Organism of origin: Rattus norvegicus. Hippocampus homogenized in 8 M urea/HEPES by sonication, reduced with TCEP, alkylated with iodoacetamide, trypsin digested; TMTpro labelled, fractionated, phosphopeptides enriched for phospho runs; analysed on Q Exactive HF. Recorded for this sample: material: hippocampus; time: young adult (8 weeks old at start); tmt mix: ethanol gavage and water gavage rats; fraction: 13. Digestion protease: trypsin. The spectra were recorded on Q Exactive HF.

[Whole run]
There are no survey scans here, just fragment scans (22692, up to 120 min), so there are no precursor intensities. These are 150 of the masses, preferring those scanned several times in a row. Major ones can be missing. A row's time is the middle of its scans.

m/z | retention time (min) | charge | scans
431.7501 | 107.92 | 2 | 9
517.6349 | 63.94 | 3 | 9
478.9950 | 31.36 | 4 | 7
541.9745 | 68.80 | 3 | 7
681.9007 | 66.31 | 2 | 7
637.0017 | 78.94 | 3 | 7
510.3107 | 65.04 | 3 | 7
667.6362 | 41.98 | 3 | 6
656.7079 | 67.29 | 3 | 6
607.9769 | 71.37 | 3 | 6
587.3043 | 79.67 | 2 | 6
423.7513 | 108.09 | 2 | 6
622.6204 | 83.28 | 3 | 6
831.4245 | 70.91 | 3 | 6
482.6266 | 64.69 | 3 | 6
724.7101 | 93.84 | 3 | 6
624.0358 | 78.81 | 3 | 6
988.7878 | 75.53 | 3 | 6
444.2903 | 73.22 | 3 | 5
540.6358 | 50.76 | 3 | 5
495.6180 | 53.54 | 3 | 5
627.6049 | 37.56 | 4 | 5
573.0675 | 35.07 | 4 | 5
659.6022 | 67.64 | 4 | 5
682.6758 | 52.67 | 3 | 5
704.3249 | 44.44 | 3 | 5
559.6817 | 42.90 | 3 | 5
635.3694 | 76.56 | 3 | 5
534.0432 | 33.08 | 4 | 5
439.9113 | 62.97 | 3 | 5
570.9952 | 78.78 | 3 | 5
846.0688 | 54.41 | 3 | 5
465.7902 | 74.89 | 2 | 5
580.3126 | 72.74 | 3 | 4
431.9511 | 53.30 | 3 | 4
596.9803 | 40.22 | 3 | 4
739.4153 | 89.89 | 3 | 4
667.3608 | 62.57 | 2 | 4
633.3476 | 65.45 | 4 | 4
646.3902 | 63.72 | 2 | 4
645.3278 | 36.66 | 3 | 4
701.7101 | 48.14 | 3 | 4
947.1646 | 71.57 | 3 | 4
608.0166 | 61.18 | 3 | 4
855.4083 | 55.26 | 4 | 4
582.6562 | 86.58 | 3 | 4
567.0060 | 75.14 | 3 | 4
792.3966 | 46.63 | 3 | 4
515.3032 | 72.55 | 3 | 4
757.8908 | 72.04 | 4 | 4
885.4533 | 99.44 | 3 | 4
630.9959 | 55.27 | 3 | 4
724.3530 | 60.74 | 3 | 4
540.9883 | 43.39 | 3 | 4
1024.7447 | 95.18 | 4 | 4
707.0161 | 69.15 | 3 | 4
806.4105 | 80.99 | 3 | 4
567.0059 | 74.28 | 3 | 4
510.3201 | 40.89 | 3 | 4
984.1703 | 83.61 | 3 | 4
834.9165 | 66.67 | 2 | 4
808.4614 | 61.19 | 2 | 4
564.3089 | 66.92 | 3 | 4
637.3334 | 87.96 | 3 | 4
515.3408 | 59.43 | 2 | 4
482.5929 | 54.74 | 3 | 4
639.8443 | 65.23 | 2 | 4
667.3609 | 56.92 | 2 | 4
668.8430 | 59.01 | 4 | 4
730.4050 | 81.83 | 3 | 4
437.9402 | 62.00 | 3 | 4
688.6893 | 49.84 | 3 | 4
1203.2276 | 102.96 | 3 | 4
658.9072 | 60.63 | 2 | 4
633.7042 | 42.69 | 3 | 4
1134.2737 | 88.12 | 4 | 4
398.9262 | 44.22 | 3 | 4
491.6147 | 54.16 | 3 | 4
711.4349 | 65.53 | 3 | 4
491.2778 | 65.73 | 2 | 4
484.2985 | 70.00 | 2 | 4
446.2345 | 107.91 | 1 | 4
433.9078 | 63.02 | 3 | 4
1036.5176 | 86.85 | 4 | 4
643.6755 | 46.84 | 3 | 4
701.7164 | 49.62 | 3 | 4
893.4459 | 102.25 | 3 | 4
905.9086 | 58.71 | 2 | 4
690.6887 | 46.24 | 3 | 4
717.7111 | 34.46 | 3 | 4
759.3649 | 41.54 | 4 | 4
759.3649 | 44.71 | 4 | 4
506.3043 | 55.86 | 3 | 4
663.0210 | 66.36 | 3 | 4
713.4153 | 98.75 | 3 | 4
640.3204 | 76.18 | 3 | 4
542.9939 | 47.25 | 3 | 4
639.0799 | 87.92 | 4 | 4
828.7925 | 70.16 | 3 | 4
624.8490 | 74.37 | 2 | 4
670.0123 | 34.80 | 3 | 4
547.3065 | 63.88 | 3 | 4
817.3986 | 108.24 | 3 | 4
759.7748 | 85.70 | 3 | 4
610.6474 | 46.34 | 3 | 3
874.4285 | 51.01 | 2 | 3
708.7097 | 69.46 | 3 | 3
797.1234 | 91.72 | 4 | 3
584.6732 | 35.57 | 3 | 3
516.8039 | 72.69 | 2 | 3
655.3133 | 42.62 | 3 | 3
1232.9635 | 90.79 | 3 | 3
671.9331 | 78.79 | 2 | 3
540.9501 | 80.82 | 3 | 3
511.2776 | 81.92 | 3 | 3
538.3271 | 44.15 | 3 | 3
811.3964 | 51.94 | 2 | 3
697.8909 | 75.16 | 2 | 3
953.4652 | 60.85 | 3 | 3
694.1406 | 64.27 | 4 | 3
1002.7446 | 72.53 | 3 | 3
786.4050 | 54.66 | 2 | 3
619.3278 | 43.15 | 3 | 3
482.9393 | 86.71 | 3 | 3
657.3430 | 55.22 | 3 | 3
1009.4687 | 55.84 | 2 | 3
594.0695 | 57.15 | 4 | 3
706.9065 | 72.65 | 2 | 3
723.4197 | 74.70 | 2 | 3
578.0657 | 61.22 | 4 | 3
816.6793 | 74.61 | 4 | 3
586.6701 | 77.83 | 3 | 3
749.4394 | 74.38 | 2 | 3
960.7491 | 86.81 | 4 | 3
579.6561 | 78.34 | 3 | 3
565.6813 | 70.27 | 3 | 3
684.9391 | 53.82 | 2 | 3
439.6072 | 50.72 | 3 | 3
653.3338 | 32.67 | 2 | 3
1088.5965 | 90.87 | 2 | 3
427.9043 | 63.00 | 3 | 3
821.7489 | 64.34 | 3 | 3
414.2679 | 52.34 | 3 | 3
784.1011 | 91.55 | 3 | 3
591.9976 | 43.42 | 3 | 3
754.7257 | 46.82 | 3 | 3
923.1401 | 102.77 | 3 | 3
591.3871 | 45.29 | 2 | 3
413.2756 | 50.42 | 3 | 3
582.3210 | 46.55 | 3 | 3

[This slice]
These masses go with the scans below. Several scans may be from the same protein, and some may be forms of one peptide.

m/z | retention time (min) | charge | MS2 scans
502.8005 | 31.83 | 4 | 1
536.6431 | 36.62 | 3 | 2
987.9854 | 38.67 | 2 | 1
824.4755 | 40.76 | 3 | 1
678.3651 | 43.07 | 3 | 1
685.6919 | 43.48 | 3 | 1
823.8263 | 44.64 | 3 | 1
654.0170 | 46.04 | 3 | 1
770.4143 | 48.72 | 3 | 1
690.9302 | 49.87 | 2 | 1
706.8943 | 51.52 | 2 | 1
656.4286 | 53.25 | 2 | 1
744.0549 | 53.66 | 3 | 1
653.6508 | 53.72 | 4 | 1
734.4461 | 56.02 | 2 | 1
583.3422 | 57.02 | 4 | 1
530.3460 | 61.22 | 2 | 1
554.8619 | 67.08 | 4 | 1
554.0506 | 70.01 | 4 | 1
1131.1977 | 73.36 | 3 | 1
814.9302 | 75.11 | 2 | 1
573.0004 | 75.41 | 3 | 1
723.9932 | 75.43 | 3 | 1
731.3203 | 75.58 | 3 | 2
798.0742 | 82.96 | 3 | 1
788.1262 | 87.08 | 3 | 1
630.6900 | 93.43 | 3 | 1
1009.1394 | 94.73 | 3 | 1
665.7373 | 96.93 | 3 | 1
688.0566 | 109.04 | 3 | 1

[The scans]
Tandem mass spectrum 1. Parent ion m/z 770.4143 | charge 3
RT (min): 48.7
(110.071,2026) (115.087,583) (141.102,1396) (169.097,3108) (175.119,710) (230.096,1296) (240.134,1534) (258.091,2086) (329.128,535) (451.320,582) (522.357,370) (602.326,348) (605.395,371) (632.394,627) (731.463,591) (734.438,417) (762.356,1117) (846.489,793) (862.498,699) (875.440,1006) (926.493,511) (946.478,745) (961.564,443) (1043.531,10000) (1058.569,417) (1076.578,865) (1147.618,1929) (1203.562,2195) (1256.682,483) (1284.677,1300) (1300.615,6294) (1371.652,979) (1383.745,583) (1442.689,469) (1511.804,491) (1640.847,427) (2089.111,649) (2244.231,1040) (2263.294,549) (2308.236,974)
Interpretation: [TMTpro]-EVVVDTEAHVQEM[Oxidation]AK[TMTpro] (99%)
Peak assignments: 451.320 -> y1, 522.357 -> y2, 926.493 -> y5, 632.394 -> b3, 731.463 -> b4, 846.489 -> b5, 1076.578 -> b7, 1147.618 -> b8, 1284.677 -> b9, 1383.745 -> b10, 1511.804 -> b11, 1640.847 -> b12, 605.395 -> y3-CH4SO, 734.438 -> y4-CH4SO, 862.498 -> y5-CH4SO, 961.564 -> y6-CH4SO, 1058.569 -> b7-H2O, 1256.682 -> a9, 110.071 -> imm H

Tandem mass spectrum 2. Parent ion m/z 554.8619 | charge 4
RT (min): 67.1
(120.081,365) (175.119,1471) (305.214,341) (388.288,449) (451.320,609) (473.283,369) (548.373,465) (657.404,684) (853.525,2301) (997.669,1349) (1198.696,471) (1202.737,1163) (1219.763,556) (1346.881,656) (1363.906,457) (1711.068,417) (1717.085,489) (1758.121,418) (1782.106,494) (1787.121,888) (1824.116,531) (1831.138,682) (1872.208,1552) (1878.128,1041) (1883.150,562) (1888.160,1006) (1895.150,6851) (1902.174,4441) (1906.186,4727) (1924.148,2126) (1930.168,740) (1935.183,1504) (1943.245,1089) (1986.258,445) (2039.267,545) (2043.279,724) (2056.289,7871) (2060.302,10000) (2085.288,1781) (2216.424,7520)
Interpretation: [TMTpro]-FLK[TMTpro]PLRPVALAGAVR (99%)
Peak assignments: 175.119 -> y1, 473.283 -> y5, 657.404 -> y7, 853.525 -> y9, 1219.763 -> y12, 997.669 -> b3, 1363.906 -> b6, 1872.208 -> b12, 1943.245 -> b13, 1202.737 -> y12-NH3, 1346.881 -> b6-NH3, 2216.424 -> precursor, 120.081 -> imm F, 305.214 -> tag ion

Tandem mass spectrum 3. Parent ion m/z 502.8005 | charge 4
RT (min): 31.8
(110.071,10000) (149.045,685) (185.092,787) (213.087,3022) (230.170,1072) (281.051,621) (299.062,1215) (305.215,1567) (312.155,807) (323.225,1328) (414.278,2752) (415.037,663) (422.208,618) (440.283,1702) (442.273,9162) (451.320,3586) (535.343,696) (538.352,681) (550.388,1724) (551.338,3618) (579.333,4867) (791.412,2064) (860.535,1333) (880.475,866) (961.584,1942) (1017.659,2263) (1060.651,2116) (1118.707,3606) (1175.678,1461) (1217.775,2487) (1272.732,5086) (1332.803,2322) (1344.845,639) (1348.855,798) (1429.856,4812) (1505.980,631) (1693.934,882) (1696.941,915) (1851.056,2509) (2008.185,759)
Interpretation: no reliable match

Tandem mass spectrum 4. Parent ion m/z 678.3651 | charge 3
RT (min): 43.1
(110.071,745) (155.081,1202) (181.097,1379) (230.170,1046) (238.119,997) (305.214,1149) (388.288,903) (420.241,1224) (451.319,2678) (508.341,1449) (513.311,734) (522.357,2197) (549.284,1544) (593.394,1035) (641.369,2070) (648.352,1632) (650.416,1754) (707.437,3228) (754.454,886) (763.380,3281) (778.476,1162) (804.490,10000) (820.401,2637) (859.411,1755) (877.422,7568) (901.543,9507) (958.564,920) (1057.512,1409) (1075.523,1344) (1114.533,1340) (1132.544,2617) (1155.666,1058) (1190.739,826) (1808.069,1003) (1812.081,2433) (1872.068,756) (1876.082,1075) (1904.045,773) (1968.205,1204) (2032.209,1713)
Interpretation: [TMTpro]-DEVDGGPTGPPGGAAK[TMTpro] (99%)
Peak assignments: 451.319 -> y1, 522.357 -> y2, 593.394 -> y3, 650.416 -> y4, 707.437 -> y5, 804.490 -> y6, 901.543 -> y7, 958.564 -> y8, 420.241 -> b1, 549.284 -> b2, 648.352 -> b3, 763.380 -> b4, 820.401 -> b5, 877.422 -> b6, 1075.523 -> b8, 1132.544 -> b9, 859.411 -> b6-H2O, 1057.512 -> b8-H2O, 1114.533 -> b9-H2O, 155.081 -> internal GP, 305.214 -> tag ion

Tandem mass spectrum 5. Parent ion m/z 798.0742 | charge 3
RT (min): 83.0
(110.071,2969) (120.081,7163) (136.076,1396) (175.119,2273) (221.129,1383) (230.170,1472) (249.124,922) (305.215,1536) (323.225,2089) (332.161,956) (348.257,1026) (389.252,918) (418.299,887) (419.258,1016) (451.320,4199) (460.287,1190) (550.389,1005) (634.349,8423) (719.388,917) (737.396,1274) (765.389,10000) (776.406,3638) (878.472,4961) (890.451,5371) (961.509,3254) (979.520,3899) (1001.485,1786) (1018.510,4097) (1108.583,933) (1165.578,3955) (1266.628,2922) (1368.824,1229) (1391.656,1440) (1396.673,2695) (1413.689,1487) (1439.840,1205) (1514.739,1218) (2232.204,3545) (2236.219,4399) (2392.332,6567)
Interpretation: [TMTpro]-NSQMITFTFQNGC[Carbamidomethyl]VATLR (99%)
Peak assignments: 175.119 -> y1, 389.252 -> y3, 460.287 -> y4, 719.388 -> y6, 776.406 -> y7, 890.451 -> y8, 1018.510 -> y9, 1165.578 -> y10, 1266.628 -> y11, 1413.689 -> y12, 1514.739 -> y13, 419.258 -> b1, 634.349 -> b3, 765.389 -> b4, 878.472 -> b5, 979.520 -> b6, 1001.485 -> y9-NH3, 1396.673 -> y12-NH3, 961.509 -> b6-H2O, 1108.583 -> b7-H2O, 737.396 -> a4, 221.129 -> internal TF-CO, 249.124 -> internal TF, 120.081 -> imm F, 305.215 -> tag ion

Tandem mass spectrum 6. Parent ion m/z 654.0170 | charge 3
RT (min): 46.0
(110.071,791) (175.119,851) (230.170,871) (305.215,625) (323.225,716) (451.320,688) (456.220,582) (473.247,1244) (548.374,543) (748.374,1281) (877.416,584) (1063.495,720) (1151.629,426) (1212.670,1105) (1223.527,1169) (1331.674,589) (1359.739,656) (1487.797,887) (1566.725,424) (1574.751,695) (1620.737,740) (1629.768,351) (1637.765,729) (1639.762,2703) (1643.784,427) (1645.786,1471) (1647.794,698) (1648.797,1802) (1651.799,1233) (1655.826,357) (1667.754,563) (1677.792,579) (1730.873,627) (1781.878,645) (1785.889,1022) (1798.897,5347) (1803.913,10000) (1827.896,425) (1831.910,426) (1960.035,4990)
Interpretation: [TMTpro]-K[TMTpro]C[Carbamidomethyl]WEFQPSNR (99%)
Peak assignments: 175.119 -> y1, 473.247 -> y4, 748.374 -> y6, 877.416 -> y7, 1063.495 -> y8, 1223.527 -> y9, 1212.670 -> b4, 1359.739 -> b5, 1487.797 -> b6, 456.220 -> y4-NH3, 1960.035 -> precursor, 305.215 -> tag ion

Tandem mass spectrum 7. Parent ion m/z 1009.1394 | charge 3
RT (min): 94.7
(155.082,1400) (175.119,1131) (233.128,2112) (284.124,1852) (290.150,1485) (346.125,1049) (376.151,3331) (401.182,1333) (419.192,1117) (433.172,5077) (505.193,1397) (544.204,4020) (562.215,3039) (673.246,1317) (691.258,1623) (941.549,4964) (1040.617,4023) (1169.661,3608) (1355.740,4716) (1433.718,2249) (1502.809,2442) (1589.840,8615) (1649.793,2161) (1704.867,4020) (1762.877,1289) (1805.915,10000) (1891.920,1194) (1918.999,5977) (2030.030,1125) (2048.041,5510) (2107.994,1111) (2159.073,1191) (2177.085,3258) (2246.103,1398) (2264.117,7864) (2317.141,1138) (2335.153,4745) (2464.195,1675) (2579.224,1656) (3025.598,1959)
Interpretation: [Acetyl]-SGPYDEASEEITDSFWEVGNYK[TMTpro]R (99%)
Peak assignments: 175.119 -> y1, 941.549 -> y5, 1040.617 -> y6, 1169.661 -> y7, 1355.740 -> y8, 1502.809 -> y9, 1589.840 -> y10, 1704.867 -> y11, 1805.915 -> y12, 1918.999 -> y13, 2048.041 -> y14, 2177.085 -> y15, 2264.117 -> y16, 2335.153 -> y17, 2464.195 -> y18, 2579.224 -> y19, 284.124 -> b3, 562.215 -> b5, 691.258 -> b6, 2030.030 -> y14-H2O, 2159.073 -> y15-H2O, 2246.103 -> y16-H2O, 2317.141 -> y17-H2O, 544.204 -> b5-H2O, 673.246 -> b6-H2O, 155.082 -> internal GP, 346.125 -> internal SEE, 376.151 -> internal PYD, 433.172 -> internal GPYD, 505.193 -> internal PYDE

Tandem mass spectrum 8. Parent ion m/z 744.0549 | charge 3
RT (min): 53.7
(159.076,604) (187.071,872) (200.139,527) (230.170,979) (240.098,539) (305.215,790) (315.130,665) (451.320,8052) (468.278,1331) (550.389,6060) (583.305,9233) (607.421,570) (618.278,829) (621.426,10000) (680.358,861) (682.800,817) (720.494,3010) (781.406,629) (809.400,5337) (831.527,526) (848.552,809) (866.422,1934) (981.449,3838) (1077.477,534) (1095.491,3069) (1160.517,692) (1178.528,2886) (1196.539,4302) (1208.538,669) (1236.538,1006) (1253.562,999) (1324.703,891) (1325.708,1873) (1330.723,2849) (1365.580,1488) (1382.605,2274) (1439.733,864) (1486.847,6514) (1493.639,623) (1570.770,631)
Interpretation: [TMTpro]-YDPEGDNTGEQVAVK[TMTpro] (99%)
Peak assignments: 451.320 -> y1, 550.389 -> y2, 621.426 -> y3, 720.494 -> y4, 848.552 -> y5, 468.278 -> b1, 583.305 -> b2, 680.358 -> b3, 809.400 -> b4, 866.422 -> b5, 981.449 -> b6, 1095.491 -> b7, 1196.539 -> b8, 1253.562 -> b9, 1382.605 -> b10, 831.527 -> y5-NH3, 1077.477 -> b7-H2O, 1178.528 -> b8-H2O, 1236.538 -> b9-NH3, 1365.580 -> b10-NH3, 1493.639 -> b11-NH3, 781.406 -> a4, 159.076 -> internal TG, 187.071 -> internal EG, 315.130 -> internal GEQ, 305.215 -> tag ion

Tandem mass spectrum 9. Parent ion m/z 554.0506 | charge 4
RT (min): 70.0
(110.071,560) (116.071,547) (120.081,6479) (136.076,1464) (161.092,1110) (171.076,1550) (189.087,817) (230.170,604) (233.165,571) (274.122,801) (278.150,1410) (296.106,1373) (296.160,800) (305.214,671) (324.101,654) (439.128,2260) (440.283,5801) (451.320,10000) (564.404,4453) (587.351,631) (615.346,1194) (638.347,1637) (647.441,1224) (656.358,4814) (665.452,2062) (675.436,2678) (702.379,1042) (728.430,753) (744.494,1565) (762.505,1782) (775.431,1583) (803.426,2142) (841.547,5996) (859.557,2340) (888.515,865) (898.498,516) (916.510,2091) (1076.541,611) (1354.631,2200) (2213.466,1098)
Interpretation: [TMTpro]-TSYFLC[Carbamidomethyl]YDPPTIK[TMTpro] (99%)
Peak assignments: 451.320 -> y1, 564.404 -> y2, 665.452 -> y3, 762.505 -> y4, 859.557 -> y5, 656.358 -> b3, 803.426 -> b4, 916.510 -> b5, 1076.541 -> b6, 1354.631 -> b8, 647.441 -> y3-H2O, 744.494 -> y4-H2O, 841.547 -> y5-H2O, 638.347 -> b3-H2O, 898.498 -> b5-H2O, 775.431 -> a4, 888.515 -> a5, 274.122 -> internal LC[Carbamidomethyl], 278.150 -> internal PPT-H2O, 296.106 -> internal C[Carbamidomethyl]Y-CO, 296.160 -> internal PPT, 324.101 -> internal C[Carbamidomethyl]Y, 439.128 -> internal C[Carbamidomethyl]YD, 120.081 -> imm F, 136.076 -> imm Y, 305.214 -> tag ion

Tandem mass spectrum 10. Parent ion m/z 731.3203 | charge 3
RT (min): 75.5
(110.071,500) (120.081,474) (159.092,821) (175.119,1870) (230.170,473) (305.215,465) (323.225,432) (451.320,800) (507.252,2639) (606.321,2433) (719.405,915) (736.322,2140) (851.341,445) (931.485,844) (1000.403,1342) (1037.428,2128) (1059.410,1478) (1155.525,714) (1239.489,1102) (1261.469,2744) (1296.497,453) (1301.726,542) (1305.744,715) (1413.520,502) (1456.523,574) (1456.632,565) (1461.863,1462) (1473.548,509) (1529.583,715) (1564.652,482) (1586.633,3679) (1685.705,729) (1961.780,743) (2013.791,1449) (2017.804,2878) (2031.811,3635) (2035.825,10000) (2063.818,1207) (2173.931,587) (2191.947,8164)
Interpretation: [TMTpro]-WDLPDSDWDNDSSSAR plus a sodium ion in place of a proton (+21.982 Da), site not determined (90%)
Peak assignments: 175.119 -> y1, 507.252 -> y5, 736.322 -> y7, 1037.428 -> y9, 1239.489 -> y11, 1473.548 -> y13, 1586.633 -> y14, 606.321 -> b2, 719.405 -> b3, 1155.525 -> b7, 1456.632 -> b9, 1685.705 -> b11, 1456.523 -> y13-NH3, 2191.947 -> precursor, 159.092 -> imm W, 305.215 -> tag ion

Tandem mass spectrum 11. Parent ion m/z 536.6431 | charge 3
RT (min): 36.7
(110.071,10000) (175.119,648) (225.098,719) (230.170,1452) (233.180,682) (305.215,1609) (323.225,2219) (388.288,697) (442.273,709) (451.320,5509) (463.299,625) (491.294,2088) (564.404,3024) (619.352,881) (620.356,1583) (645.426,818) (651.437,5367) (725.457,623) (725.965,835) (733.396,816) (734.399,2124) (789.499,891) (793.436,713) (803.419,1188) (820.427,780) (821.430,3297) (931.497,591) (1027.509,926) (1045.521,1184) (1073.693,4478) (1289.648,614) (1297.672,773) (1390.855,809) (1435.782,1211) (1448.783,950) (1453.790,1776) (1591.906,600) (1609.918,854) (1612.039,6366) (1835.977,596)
Interpretation: [TMTpro]-WQNSHSIK[TMTpro] (99%)
Peak assignments: 451.320 -> y1, 564.404 -> y2, 651.437 -> y3, 491.294 -> b1, 619.352 -> b2, 733.396 -> b3, 820.427 -> b4, 463.299 -> a1, 225.098 -> internal SH, 110.071 -> imm H, 305.215 -> tag ion

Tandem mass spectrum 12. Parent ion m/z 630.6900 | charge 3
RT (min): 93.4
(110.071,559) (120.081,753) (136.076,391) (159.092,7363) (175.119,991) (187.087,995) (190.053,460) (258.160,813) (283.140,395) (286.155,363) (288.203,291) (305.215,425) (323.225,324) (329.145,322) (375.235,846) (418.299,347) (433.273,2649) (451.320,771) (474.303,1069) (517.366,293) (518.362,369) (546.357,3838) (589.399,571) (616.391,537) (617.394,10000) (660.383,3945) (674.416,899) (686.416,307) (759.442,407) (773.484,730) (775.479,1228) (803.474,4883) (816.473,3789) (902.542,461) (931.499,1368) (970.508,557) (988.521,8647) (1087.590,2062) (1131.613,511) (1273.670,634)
Interpretation: [TMTpro]-QLAWVGDGVWVSIR (99%)
Peak assignments: 175.119 -> y1, 288.203 -> y2, 375.235 -> y3, 474.303 -> y4, 660.383 -> y5, 816.473 -> y7, 931.499 -> y8, 988.521 -> y9, 1087.590 -> y10, 1273.670 -> y11, 433.273 -> b1, 546.357 -> b2, 617.394 -> b3, 803.474 -> b4, 902.542 -> b5, 1131.613 -> b8, 970.508 -> y9-H2O, 518.362 -> a2, 589.399 -> a3, 775.479 -> a4, 258.160 -> internal WV-CO, 286.155 -> internal WV, 329.145 -> internal VGDG, 159.092 -> imm W, 305.215 -> tag ion

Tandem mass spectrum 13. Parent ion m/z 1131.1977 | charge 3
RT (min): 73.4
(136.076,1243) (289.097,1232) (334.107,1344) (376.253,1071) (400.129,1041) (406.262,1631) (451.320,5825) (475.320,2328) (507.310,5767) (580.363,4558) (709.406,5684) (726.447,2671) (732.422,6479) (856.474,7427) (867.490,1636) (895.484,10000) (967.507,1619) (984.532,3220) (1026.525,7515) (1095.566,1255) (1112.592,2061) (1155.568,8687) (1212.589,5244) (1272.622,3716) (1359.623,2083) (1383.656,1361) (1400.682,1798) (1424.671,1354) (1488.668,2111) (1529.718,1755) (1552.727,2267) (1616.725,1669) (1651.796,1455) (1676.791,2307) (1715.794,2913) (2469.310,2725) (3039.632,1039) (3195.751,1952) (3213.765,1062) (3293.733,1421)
Interpretation: [TMTpro]-TTPQYMEGM[Oxidation]EQVFEQC[Carbamidomethyl]QQFEEK[TMTpro] (99%)
Peak assignments: 451.320 -> y1, 580.363 -> y2, 709.406 -> y3, 856.474 -> y4, 984.532 -> y5, 1112.592 -> y6, 1272.622 -> y7, 1400.682 -> y8, 1529.718 -> y9, 1676.791 -> y10, 406.262 -> b1, 507.310 -> b2, 732.422 -> b4, 895.484 -> b5, 1026.525 -> b6, 1155.568 -> b7, 1212.589 -> b8, 1359.623 -> b9, 1488.668 -> b10, 1616.725 -> b11, 1715.794 -> b12, 967.507 -> y5-NH3, 1095.566 -> y6-NH3, 1383.656 -> y8-NH3, 1424.671 -> b10-CH4SO, 1552.727 -> b11-CH4SO, 1651.796 -> b12-CH4SO, 867.490 -> a5, 289.097 -> internal QC[Carbamidomethyl], 334.107 -> internal EGM[Oxidation], 136.076 -> imm Y

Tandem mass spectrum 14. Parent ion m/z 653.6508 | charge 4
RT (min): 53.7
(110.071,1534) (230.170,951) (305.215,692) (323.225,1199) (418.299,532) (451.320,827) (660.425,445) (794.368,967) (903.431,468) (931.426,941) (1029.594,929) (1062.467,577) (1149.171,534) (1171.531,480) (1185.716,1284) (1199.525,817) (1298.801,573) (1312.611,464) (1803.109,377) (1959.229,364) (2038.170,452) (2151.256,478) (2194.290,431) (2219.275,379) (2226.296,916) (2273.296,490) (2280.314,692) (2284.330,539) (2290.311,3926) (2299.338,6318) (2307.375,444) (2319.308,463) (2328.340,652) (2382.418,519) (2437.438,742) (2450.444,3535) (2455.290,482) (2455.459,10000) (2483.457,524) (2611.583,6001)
Interpretation: [TMTpro]-LLEQYK[TMTpro]EESK[TMTpro]K[TMTpro] (90%)
Peak assignments: 451.320 -> y1, 2194.290 -> y10, 418.299 -> b1, 660.425 -> b3, 2611.583 -> precursor, 305.215 -> tag ion

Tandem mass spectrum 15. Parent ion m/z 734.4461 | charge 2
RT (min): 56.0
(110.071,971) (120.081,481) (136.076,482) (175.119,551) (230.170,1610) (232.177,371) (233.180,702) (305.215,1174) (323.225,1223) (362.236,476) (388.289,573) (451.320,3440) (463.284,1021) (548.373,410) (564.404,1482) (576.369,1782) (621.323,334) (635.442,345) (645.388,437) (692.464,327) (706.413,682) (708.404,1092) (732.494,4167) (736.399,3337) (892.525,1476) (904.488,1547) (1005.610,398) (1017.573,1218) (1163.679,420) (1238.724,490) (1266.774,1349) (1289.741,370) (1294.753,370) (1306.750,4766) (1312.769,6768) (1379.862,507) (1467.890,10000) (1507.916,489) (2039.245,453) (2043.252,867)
Interpretation: [TMTpro]-GTLC[Carbamidomethyl]PALK[TMTpro] (99%)
Peak assignments: 451.320 -> y1, 564.404 -> y2, 635.442 -> y3, 732.494 -> y4, 892.525 -> y5, 1005.610 -> y6, 362.236 -> b1, 463.284 -> b2, 576.369 -> b3, 736.399 -> b4, 904.488 -> b6, 1017.573 -> b7, 548.373 -> a3, 708.404 -> a4, 1467.890 -> precursor, 305.215 -> tag ion

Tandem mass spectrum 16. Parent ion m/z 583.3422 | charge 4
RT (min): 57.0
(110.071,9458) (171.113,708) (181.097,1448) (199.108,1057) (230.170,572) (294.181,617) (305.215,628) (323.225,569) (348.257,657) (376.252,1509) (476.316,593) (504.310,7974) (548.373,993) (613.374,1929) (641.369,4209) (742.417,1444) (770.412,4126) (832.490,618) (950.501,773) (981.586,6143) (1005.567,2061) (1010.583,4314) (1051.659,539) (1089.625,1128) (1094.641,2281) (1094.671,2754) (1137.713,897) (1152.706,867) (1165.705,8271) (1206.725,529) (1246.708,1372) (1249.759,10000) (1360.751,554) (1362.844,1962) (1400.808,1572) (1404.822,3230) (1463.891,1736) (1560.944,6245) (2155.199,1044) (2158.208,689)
Interpretation: [TMTpro]-AQHEPTLPTLSFRPK[TMTpro] (99%)
Peak assignments: 548.373 -> y2, 1051.659 -> y6, 1152.706 -> y7, 1249.759 -> y8, 1362.844 -> y9, 1463.891 -> y10, 1560.944 -> y11, 376.252 -> b1, 504.310 -> b2, 641.369 -> b3, 770.412 -> b4, 950.501 -> b6-H2O, 348.257 -> a1, 476.316 -> a2, 613.374 -> a3, 742.417 -> a4, 171.113 -> internal PT-CO, 181.097 -> internal PT-H2O, 199.108 -> internal PT, 110.071 -> imm H, 305.215 -> tag ion

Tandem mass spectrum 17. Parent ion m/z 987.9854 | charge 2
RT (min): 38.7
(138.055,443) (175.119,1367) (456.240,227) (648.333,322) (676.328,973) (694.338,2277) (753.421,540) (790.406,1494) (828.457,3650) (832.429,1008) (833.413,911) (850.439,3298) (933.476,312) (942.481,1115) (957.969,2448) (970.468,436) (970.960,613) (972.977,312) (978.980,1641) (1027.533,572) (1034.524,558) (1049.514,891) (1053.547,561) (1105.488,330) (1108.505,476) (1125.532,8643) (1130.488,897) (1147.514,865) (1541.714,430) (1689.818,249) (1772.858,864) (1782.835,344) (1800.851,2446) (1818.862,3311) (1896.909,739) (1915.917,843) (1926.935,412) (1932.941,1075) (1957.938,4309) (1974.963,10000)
Interpretation: [TMTpro]-EYRPC[Carbamidomethyl]DPQLVSER, carrying a sodium ion in place of a proton (+21.982 Da) at an undetermined site (40%)
Peak assignments: 175.119 -> y1, 828.457 -> y7, 1541.714 -> y12, 753.421 -> b3, 1147.514 -> b6, 1800.851 -> b12, 1130.488 -> b6-NH3, 1782.835 -> b12-H2O, 1772.858 -> a12, 978.980 -> precursor-H2O²⁺, 1974.963 -> precursor

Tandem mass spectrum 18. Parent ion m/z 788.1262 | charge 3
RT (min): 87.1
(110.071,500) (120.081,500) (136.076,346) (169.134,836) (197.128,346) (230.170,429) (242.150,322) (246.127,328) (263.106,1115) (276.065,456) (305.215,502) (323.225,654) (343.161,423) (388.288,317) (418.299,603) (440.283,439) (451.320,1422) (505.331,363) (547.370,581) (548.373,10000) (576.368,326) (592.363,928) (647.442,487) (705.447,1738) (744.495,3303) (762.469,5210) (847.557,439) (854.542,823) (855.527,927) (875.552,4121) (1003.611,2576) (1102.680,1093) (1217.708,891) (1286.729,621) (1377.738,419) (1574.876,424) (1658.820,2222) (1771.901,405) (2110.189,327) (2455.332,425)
Interpretation: [TMTpro]-LSSIGIQVDC[Carbamidomethyl]IQPVPK[TMTpro] (99%)
Peak assignments: 451.320 -> y1, 548.373 -> y2, 647.442 -> y3, 744.495 -> y4, 418.299 -> b1, 505.331 -> b2, 592.363 -> b3, 705.447 -> b4, 762.469 -> b5, 875.552 -> b6, 1003.611 -> b7, 1102.680 -> b8, 1217.708 -> b9, 1377.738 -> b10, 855.527 -> y5-NH3, 847.557 -> a6, 169.134 -> internal PV-CO, 197.128 -> internal PV, 242.150 -> internal IQ, 276.065 -> internal DC[Carbamidomethyl], 343.161 -> internal QVD, 305.215 -> tag ion

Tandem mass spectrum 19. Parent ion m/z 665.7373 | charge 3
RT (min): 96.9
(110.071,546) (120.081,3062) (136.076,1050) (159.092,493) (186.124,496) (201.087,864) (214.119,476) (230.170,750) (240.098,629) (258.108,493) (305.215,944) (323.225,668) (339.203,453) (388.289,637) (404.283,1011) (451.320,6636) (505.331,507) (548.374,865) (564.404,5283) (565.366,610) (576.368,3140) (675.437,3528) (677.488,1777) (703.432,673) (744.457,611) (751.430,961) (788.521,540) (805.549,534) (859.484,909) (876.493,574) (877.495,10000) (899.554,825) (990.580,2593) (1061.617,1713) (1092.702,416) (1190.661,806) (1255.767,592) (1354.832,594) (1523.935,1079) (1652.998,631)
Interpretation: [TMTpro]-VTAVSDIAEQLLK[TMTpro] (99%)
Peak assignments: 451.320 -> y1, 564.404 -> y2, 677.488 -> y3, 805.549 -> y4, 404.283 -> b1, 505.331 -> b2, 576.368 -> b3, 675.437 -> b4, 877.495 -> b6, 990.580 -> b7, 1061.617 -> b8, 1190.661 -> b9, 788.521 -> y4-NH3, 744.457 -> b5-H2O, 859.484 -> b6-H2O, 548.374 -> a3, 201.087 -> internal AE, 240.098 -> internal EQ-H2O, 258.108 -> internal EQ, 305.215 -> tag ion

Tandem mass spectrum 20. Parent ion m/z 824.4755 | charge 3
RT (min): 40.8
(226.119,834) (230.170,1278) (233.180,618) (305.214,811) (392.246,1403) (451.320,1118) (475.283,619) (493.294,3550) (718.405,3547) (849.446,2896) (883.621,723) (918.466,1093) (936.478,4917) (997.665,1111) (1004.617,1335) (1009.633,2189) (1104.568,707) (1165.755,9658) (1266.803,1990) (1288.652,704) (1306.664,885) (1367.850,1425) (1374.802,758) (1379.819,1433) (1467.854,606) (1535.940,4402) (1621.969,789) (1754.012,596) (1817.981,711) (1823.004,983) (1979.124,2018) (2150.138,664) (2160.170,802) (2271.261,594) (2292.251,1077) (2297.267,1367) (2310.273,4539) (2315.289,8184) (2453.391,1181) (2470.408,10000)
Interpretation: [TMTpro]-STPQMSPATTPANK[TMTpro]K[TMTpro] (99%)
Peak assignments: 451.320 -> y1, 883.621 -> y2, 997.665 -> y3, 1165.755 -> y5, 1266.803 -> y6, 1367.850 -> y7, 1535.940 -> y9, 1754.012 -> y11, 1979.124 -> y13, 392.246 -> b1, 493.294 -> b2, 718.405 -> b4, 849.446 -> b5, 936.478 -> b6, 1104.568 -> b8, 1306.664 -> b10, 475.283 -> b2-H2O, 918.466 -> b6-H2O, 1288.652 -> b10-H2O, 226.119 -> internal PQ, 305.214 -> tag ion

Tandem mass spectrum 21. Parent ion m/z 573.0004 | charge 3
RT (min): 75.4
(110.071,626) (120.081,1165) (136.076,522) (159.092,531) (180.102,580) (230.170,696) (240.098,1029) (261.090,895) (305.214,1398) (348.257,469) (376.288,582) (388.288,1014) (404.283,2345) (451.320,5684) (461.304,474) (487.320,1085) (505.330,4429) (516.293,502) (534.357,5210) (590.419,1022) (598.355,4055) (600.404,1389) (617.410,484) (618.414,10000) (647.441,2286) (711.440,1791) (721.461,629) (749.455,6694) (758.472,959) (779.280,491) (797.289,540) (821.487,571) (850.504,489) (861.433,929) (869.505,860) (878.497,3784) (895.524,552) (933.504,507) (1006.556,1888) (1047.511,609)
Interpretation: [TMTpro]-VTLMEQLM[Oxidation]K[TMTpro] (99%)
Peak assignments: 451.320 -> y1, 598.355 -> y2, 711.440 -> y3, 404.283 -> b1, 505.330 -> b2, 618.414 -> b3, 749.455 -> b4, 878.497 -> b5, 1006.556 -> b6, 534.357 -> y2-CH4SO, 647.441 -> y3-CH4SO, 821.487 -> y4-H2O, 487.320 -> b2-H2O, 600.404 -> b3-H2O, 376.288 -> a1, 590.419 -> a3, 721.461 -> a4, 850.504 -> a5, 261.090 -> internal ME, 305.214 -> tag ion

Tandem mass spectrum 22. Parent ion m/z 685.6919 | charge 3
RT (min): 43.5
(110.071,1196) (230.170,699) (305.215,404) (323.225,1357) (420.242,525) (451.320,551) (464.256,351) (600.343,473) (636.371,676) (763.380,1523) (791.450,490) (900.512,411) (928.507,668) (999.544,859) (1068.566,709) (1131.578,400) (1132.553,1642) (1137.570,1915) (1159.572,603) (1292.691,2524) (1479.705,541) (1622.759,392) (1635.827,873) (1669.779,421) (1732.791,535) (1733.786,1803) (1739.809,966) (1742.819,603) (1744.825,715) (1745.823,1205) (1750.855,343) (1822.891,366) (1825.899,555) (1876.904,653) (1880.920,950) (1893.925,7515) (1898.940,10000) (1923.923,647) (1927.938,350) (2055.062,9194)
Interpretation: no reliable match

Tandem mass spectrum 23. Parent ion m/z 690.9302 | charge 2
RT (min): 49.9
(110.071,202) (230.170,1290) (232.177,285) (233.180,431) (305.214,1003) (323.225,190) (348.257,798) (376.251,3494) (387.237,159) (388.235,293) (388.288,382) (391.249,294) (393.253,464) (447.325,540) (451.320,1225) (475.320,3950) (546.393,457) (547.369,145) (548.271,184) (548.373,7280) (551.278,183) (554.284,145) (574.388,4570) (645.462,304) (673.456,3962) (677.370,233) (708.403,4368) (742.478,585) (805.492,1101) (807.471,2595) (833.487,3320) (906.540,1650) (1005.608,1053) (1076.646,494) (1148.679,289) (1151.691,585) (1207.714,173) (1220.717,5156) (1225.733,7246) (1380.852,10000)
Interpretation: [TMTpro]-AVVVC[Carbamidomethyl]PK[TMTpro] (99%)
Peak assignments: 451.320 -> y1, 548.373 -> y2, 708.403 -> y3, 807.471 -> y4, 906.540 -> y5, 1005.608 -> y6, 376.251 -> b1, 475.320 -> b2, 574.388 -> b3, 673.456 -> b4, 833.487 -> b5, 348.257 -> a1, 447.325 -> a2, 546.393 -> a3, 645.462 -> a4, 805.492 -> a5, 1380.852 -> precursor, 305.214 -> tag ion

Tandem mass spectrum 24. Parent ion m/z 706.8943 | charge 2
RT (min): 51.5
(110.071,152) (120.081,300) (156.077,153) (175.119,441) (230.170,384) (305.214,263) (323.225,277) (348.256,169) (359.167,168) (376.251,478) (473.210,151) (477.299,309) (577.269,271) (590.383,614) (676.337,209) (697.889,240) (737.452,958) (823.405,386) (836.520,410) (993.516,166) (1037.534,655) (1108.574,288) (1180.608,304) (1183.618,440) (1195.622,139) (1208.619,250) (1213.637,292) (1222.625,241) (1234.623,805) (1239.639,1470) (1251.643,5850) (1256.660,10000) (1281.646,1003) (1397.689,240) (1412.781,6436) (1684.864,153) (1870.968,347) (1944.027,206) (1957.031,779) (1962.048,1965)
Interpretation: [TMTpro]-ATLFVSNNSR (99%)
Peak assignments: 175.119 -> y1, 577.269 -> y5, 676.337 -> y6, 823.405 -> y7, 1037.534 -> y9, 376.251 -> b1, 477.299 -> b2, 590.383 -> b3, 737.452 -> b4, 836.520 -> b5, 359.167 -> y3-NH3, 473.210 -> y4-NH3, 348.256 -> a1, 697.889 -> precursor-H2O²⁺, 1412.781 -> precursor, 120.081 -> imm F, 305.214 -> tag ion

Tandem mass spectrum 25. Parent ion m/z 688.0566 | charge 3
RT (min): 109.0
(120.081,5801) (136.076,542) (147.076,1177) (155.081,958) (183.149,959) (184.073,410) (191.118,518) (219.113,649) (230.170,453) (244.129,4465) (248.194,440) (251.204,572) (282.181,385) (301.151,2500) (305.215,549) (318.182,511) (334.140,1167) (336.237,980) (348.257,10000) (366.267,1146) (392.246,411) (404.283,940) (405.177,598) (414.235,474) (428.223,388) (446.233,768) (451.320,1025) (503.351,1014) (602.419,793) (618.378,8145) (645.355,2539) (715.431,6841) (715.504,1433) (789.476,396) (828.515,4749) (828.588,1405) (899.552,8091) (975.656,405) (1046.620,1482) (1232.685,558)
Interpretation: [TMTpro]-VVDPLAFADVFVALGPQ (99%)
Peak assignments: 147.076 -> y1, 244.129 -> y2, 301.151 -> y3, 414.235 -> y4, 404.283 -> b1, 503.351 -> b2, 618.378 -> b3, 715.431 -> b4, 828.515 -> b5, 899.552 -> b6, 1046.620 -> b7, 1232.685 -> b9, 155.081 -> internal GP, 191.118 -> internal AF-CO, 219.113 -> internal AF, 282.181 -> internal PLA, 318.182 -> internal FVA, 334.140 -> internal FAD, 405.177 -> internal AFAD, 120.081 -> imm F, 305.215 -> tag ion

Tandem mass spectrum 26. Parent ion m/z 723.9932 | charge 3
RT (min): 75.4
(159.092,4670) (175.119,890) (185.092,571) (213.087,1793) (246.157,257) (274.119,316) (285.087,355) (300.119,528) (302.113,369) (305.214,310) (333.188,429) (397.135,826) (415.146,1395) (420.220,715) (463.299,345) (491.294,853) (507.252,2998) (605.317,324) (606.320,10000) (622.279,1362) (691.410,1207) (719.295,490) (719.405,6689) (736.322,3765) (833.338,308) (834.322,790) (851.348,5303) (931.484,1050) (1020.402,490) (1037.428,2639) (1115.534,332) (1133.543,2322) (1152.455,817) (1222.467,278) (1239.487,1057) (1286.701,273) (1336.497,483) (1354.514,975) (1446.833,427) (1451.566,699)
Against scan 10, this peptide measures about 21.98 Da lighter. The peaks in common include that scan's b2, b3, y1, y5, y7, y9 and y11. Shifted by that mass: that scan's b7 to 1133.543, y13 to 1451.566.
Interpretation: [TMTpro]-WDLPDSDWDNDSSSAR (99%)
Peak assignments: 175.119 -> y1, 246.157 -> y2, 333.188 -> y3, 420.220 -> y4, 507.252 -> y5, 622.279 -> y6, 736.322 -> y7, 851.348 -> y8, 1037.428 -> y9, 1152.455 -> y10, 1239.487 -> y11, 1354.514 -> y12, 1451.566 -> y13, 491.294 -> b1, 606.320 -> b2, 719.405 -> b3, 931.484 -> b5, 1133.543 -> b7, 719.295 -> y7-NH3, 833.338 -> y8-H2O, 834.322 -> y8-NH3, 1020.402 -> y9-NH3, 1222.467 -> y11-NH3, 1336.497 -> y12-H2O, 1115.534 -> b7-H2O, 463.299 -> a1, 691.410 -> a3, 185.092 -> internal PD-CO, 213.087 -> internal PD, 274.119 -> internal DW-CO, 300.119 -> internal PDS, 302.113 -> internal DW, 415.146 -> internal PDSD, 159.092 -> imm W, 305.214 -> tag ion

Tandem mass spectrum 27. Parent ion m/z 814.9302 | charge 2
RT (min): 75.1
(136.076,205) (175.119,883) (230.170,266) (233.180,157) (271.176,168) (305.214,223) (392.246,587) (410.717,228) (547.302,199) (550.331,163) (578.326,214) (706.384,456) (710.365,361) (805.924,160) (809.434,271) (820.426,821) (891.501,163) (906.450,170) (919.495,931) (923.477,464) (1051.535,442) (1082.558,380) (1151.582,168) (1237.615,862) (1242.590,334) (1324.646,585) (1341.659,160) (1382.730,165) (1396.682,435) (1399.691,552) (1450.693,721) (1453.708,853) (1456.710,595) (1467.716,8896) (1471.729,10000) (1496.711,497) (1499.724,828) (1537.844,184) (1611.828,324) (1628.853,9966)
Interpretation: [TMTpro]-SWQNVYC[Carbamidomethyl]VLR (99%)
Peak assignments: 175.119 -> y1, 547.302 -> y4, 710.365 -> y5, 809.434 -> y6, 923.477 -> y7, 1051.535 -> y8, 1237.615 -> y9, 392.246 -> b1, 578.326 -> b2, 706.384 -> b3, 820.426 -> b4, 919.495 -> b5, 1082.558 -> b6, 1242.590 -> b7, 1341.659 -> b8, 271.176 -> y2-NH3, 906.450 -> y7-NH3, 550.331 -> a2, 891.501 -> a5, 805.924 -> precursor-H2O²⁺, 1628.853 -> precursor, 136.076 -> imm Y, 305.214 -> tag ion

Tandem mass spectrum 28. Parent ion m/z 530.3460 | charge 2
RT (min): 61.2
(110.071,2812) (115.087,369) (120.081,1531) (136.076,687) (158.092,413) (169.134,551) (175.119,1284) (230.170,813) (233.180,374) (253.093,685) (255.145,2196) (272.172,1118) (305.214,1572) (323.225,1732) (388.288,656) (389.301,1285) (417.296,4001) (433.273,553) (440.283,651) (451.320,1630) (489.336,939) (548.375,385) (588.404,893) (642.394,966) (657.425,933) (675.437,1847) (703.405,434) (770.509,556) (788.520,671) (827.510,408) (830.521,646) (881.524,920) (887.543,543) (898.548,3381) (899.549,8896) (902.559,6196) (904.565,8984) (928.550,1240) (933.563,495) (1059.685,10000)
Interpretation: [TMTpro]-IAVSLPR (80%); alternatively [TMTpro]-LAVSLPR (15%)
Peak assignments, taking the likeliest candidate: 175.119 -> y1, 272.172 -> y2, 642.394 -> y6, 489.336 -> b2, 588.404 -> b3, 675.437 -> b4, 788.520 -> b5, 158.092 -> y1-NH3, 255.145 -> y2-NH3, 657.425 -> b4-H2O, 770.509 -> b5-H2O, 1059.685 -> precursor, 305.214 -> tag ion

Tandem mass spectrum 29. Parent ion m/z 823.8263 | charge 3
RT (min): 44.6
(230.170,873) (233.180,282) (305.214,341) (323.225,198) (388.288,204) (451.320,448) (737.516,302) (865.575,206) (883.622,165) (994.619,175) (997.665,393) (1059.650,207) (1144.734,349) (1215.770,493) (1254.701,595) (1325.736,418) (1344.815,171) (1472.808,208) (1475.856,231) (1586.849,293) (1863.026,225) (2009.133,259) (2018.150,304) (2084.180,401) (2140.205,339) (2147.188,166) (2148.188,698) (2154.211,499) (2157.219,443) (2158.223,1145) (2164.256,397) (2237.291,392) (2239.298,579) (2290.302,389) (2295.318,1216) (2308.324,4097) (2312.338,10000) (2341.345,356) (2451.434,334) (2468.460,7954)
Interpretation: [TMTpro]-K[TMTpro]QEMEAFNK[TMTpro]K[TMTpro] (90%)
Peak assignments: 451.320 -> y1, 883.622 -> y2, 997.665 -> y3, 1144.734 -> y4, 1215.770 -> y5, 1344.815 -> y6, 1475.856 -> y7, 737.516 -> b1, 865.575 -> b2, 994.619 -> b3, 1254.701 -> b5, 1325.736 -> b6, 1472.808 -> b7, 1586.849 -> b8, 305.214 -> tag ion

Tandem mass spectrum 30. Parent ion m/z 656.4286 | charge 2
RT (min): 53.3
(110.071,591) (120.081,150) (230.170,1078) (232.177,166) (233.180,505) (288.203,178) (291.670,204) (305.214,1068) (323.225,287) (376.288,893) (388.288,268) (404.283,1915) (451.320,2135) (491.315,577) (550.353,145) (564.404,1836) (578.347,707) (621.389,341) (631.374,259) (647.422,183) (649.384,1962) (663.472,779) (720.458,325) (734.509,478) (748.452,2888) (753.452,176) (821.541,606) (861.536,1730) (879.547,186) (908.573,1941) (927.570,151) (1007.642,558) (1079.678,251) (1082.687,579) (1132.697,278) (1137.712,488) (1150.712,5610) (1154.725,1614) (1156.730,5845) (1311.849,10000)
Interpretation: [TMTpro]-VSSAVLK[TMTpro] (99%)
Peak assignments: 451.320 -> y1, 564.404 -> y2, 663.472 -> y3, 734.509 -> y4, 821.541 -> y5, 908.573 -> y6, 404.283 -> b1, 491.315 -> b2, 578.347 -> b3, 649.384 -> b4, 748.452 -> b5, 861.536 -> b6, 631.374 -> b4-H2O, 376.288 -> a1, 550.353 -> a3, 621.389 -> a4, 720.458 -> a5, 647.422 -> precursor-H2O²⁺, 1311.849 -> precursor, 305.214 -> tag ion

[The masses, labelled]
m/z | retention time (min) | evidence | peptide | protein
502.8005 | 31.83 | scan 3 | unknown | -
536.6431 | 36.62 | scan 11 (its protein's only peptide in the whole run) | [TMTpro]-WQNSHSIK[TMTpro] | Ube2v1l1 (rests on one peptide)
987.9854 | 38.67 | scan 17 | [TMTpro]-EYRPC[Carbamidomethyl]DPQLVSER + a sodium ion in place of a proton (+21.982 Da) (site open) (only a guess) | Sptbn2, if the peptide is right
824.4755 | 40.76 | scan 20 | [TMTpro]-STPQMSPATTPANK[TMTpro]K[TMTpro] | Gapvd1
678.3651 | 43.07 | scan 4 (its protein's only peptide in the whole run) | [TMTpro]-DEVDGGPTGPPGGAAK[TMTpro] | Tmem30a (rests on one peptide)
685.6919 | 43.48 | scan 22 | unknown | -
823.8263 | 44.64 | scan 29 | [TMTpro]-K[TMTpro]QEMEAFNK[TMTpro]K[TMTpro] | Sptbn2
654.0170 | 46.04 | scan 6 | [TMTpro]-K[TMTpro]C[Carbamidomethyl]WEFQPSNR | Jak1
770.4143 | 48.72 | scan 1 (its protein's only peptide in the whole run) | [TMTpro]-EVVVDTEAHVQEM[Oxidation]AK[TMTpro] | Fam185a (rests on one peptide)
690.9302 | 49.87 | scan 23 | [TMTpro]-AVVVC[Carbamidomethyl]PK[TMTpro] | Hnrnpu
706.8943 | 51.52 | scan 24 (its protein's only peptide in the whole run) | [TMTpro]-ATLFVSNNSR | Pdxp (rests on one peptide)
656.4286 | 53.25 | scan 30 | [TMTpro]-VSSAVLK[TMTpro] | Ndufa8
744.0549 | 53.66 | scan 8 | [TMTpro]-YDPEGDNTGEQVAVK[TMTpro] | Jak1
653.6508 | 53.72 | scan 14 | [TMTpro]-LLEQYK[TMTpro]EESK[TMTpro]K[TMTpro] | Hnrnpu
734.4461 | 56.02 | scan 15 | [TMTpro]-GTLC[Carbamidomethyl]PALK[TMTpro] | Sgsm3
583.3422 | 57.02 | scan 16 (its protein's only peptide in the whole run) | [TMTpro]-AQHEPTLPTLSFRPK[TMTpro] | Trim46 (rests on one peptide)
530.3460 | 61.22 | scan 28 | [TMTpro]-IAVSLPR (I or L uncertain) | Sgsm3
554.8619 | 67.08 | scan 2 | [TMTpro]-FLK[TMTpro]PLRPVALAGAVR | Hapln4
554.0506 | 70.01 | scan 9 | [TMTpro]-TSYFLC[Carbamidomethyl]YDPPTIK[TMTpro] | Pgm2l1
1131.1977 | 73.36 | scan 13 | [TMTpro]-TTPQYMEGM[Oxidation]EQVFEQC[Carbamidomethyl]QQFEEK[TMTpro] | Pacsin1
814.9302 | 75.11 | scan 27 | [TMTpro]-SWQNVYC[Carbamidomethyl]VLR | Sptbn2
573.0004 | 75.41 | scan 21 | [TMTpro]-VTLMEQLM[Oxidation]K[TMTpro] | Pgm2l1
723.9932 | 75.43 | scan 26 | [TMTpro]-WDLPDSDWDNDSSSAR | Sptbn2
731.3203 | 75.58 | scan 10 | [TMTpro]-WDLPDSDWDNDSSSAR plus a sodium ion in place of a proton (+21.982 Da), site not determined | Sptbn2
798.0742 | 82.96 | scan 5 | [TMTpro]-NSQMITFTFQNGC[Carbamidomethyl]VATLR | Pgm2l1
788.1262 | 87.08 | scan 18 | [TMTpro]-LSSIGIQVDC[Carbamidomethyl]IQPVPK[TMTpro] | Dlgap4
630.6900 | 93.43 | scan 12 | [TMTpro]-QLAWVGDGVWVSIR | Spag9
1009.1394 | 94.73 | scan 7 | [Acetyl]-SGPYDEASEEITDSFWEVGNYK[TMTpro]R | Pacsin1
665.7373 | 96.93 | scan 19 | [TMTpro]-VTAVSDIAEQLLK[TMTpro] | Sptbn2
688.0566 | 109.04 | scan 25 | [TMTpro]-VVDPLAFADVFVALGPQ | Hapln4

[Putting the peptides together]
- Scans 2 and 25: 2 peptides of Hyaluronan and proteoglycan link protein 4 (Hapln4, A0ABK0LGA2). These scans cover residues 199-215 and 384-398 of its 509 residues.
- Scans 5, 9 and 21: 3 peptides of RCG40012, isoform CRA_a (Pgm2l1, A6I6M0). These scans cover residues 468-476, 488-500 and 550-567 of its 621 residues.
- Scans 6 and 8: 2 peptides of Tyrosine-protein kinase (Jak1, A6JRN2). These scans cover residues 893-907 and 1129-1138 of its 1153 residues.
- Scans 7 and 13: 2 peptides of Protein kinase C and casein kinase substrate in neurons protein 1 (Pacsin1, Q9Z0W5). These scans cover residues 2-24 and 216-237 of its 441 residues.
- Scans 10, 19, 26, 27 and 29: 4 peptides of Spectrin beta chain, non-erythrocytic 2 (Sptbn2, Q9QWN8). These scans cover residues 26-41, 908-920, 2228-2237 and 2242-2251 of its 2388 residues. Scan 17 may belong here too.
- Scans 14 and 23: 2 peptides of Heterogeneous nuclear ribonucleoprotein U (Hnrnpu, Q6IMY8). These scans cover residues 577-583 and 639-649 of its 798 residues.
- Scans 15 and 28: 2 peptides of Small G protein signaling modulator 3 (Sgsm3, Q6P6R7). These scans cover residues 96-102 and 561-568 of its 749 residues.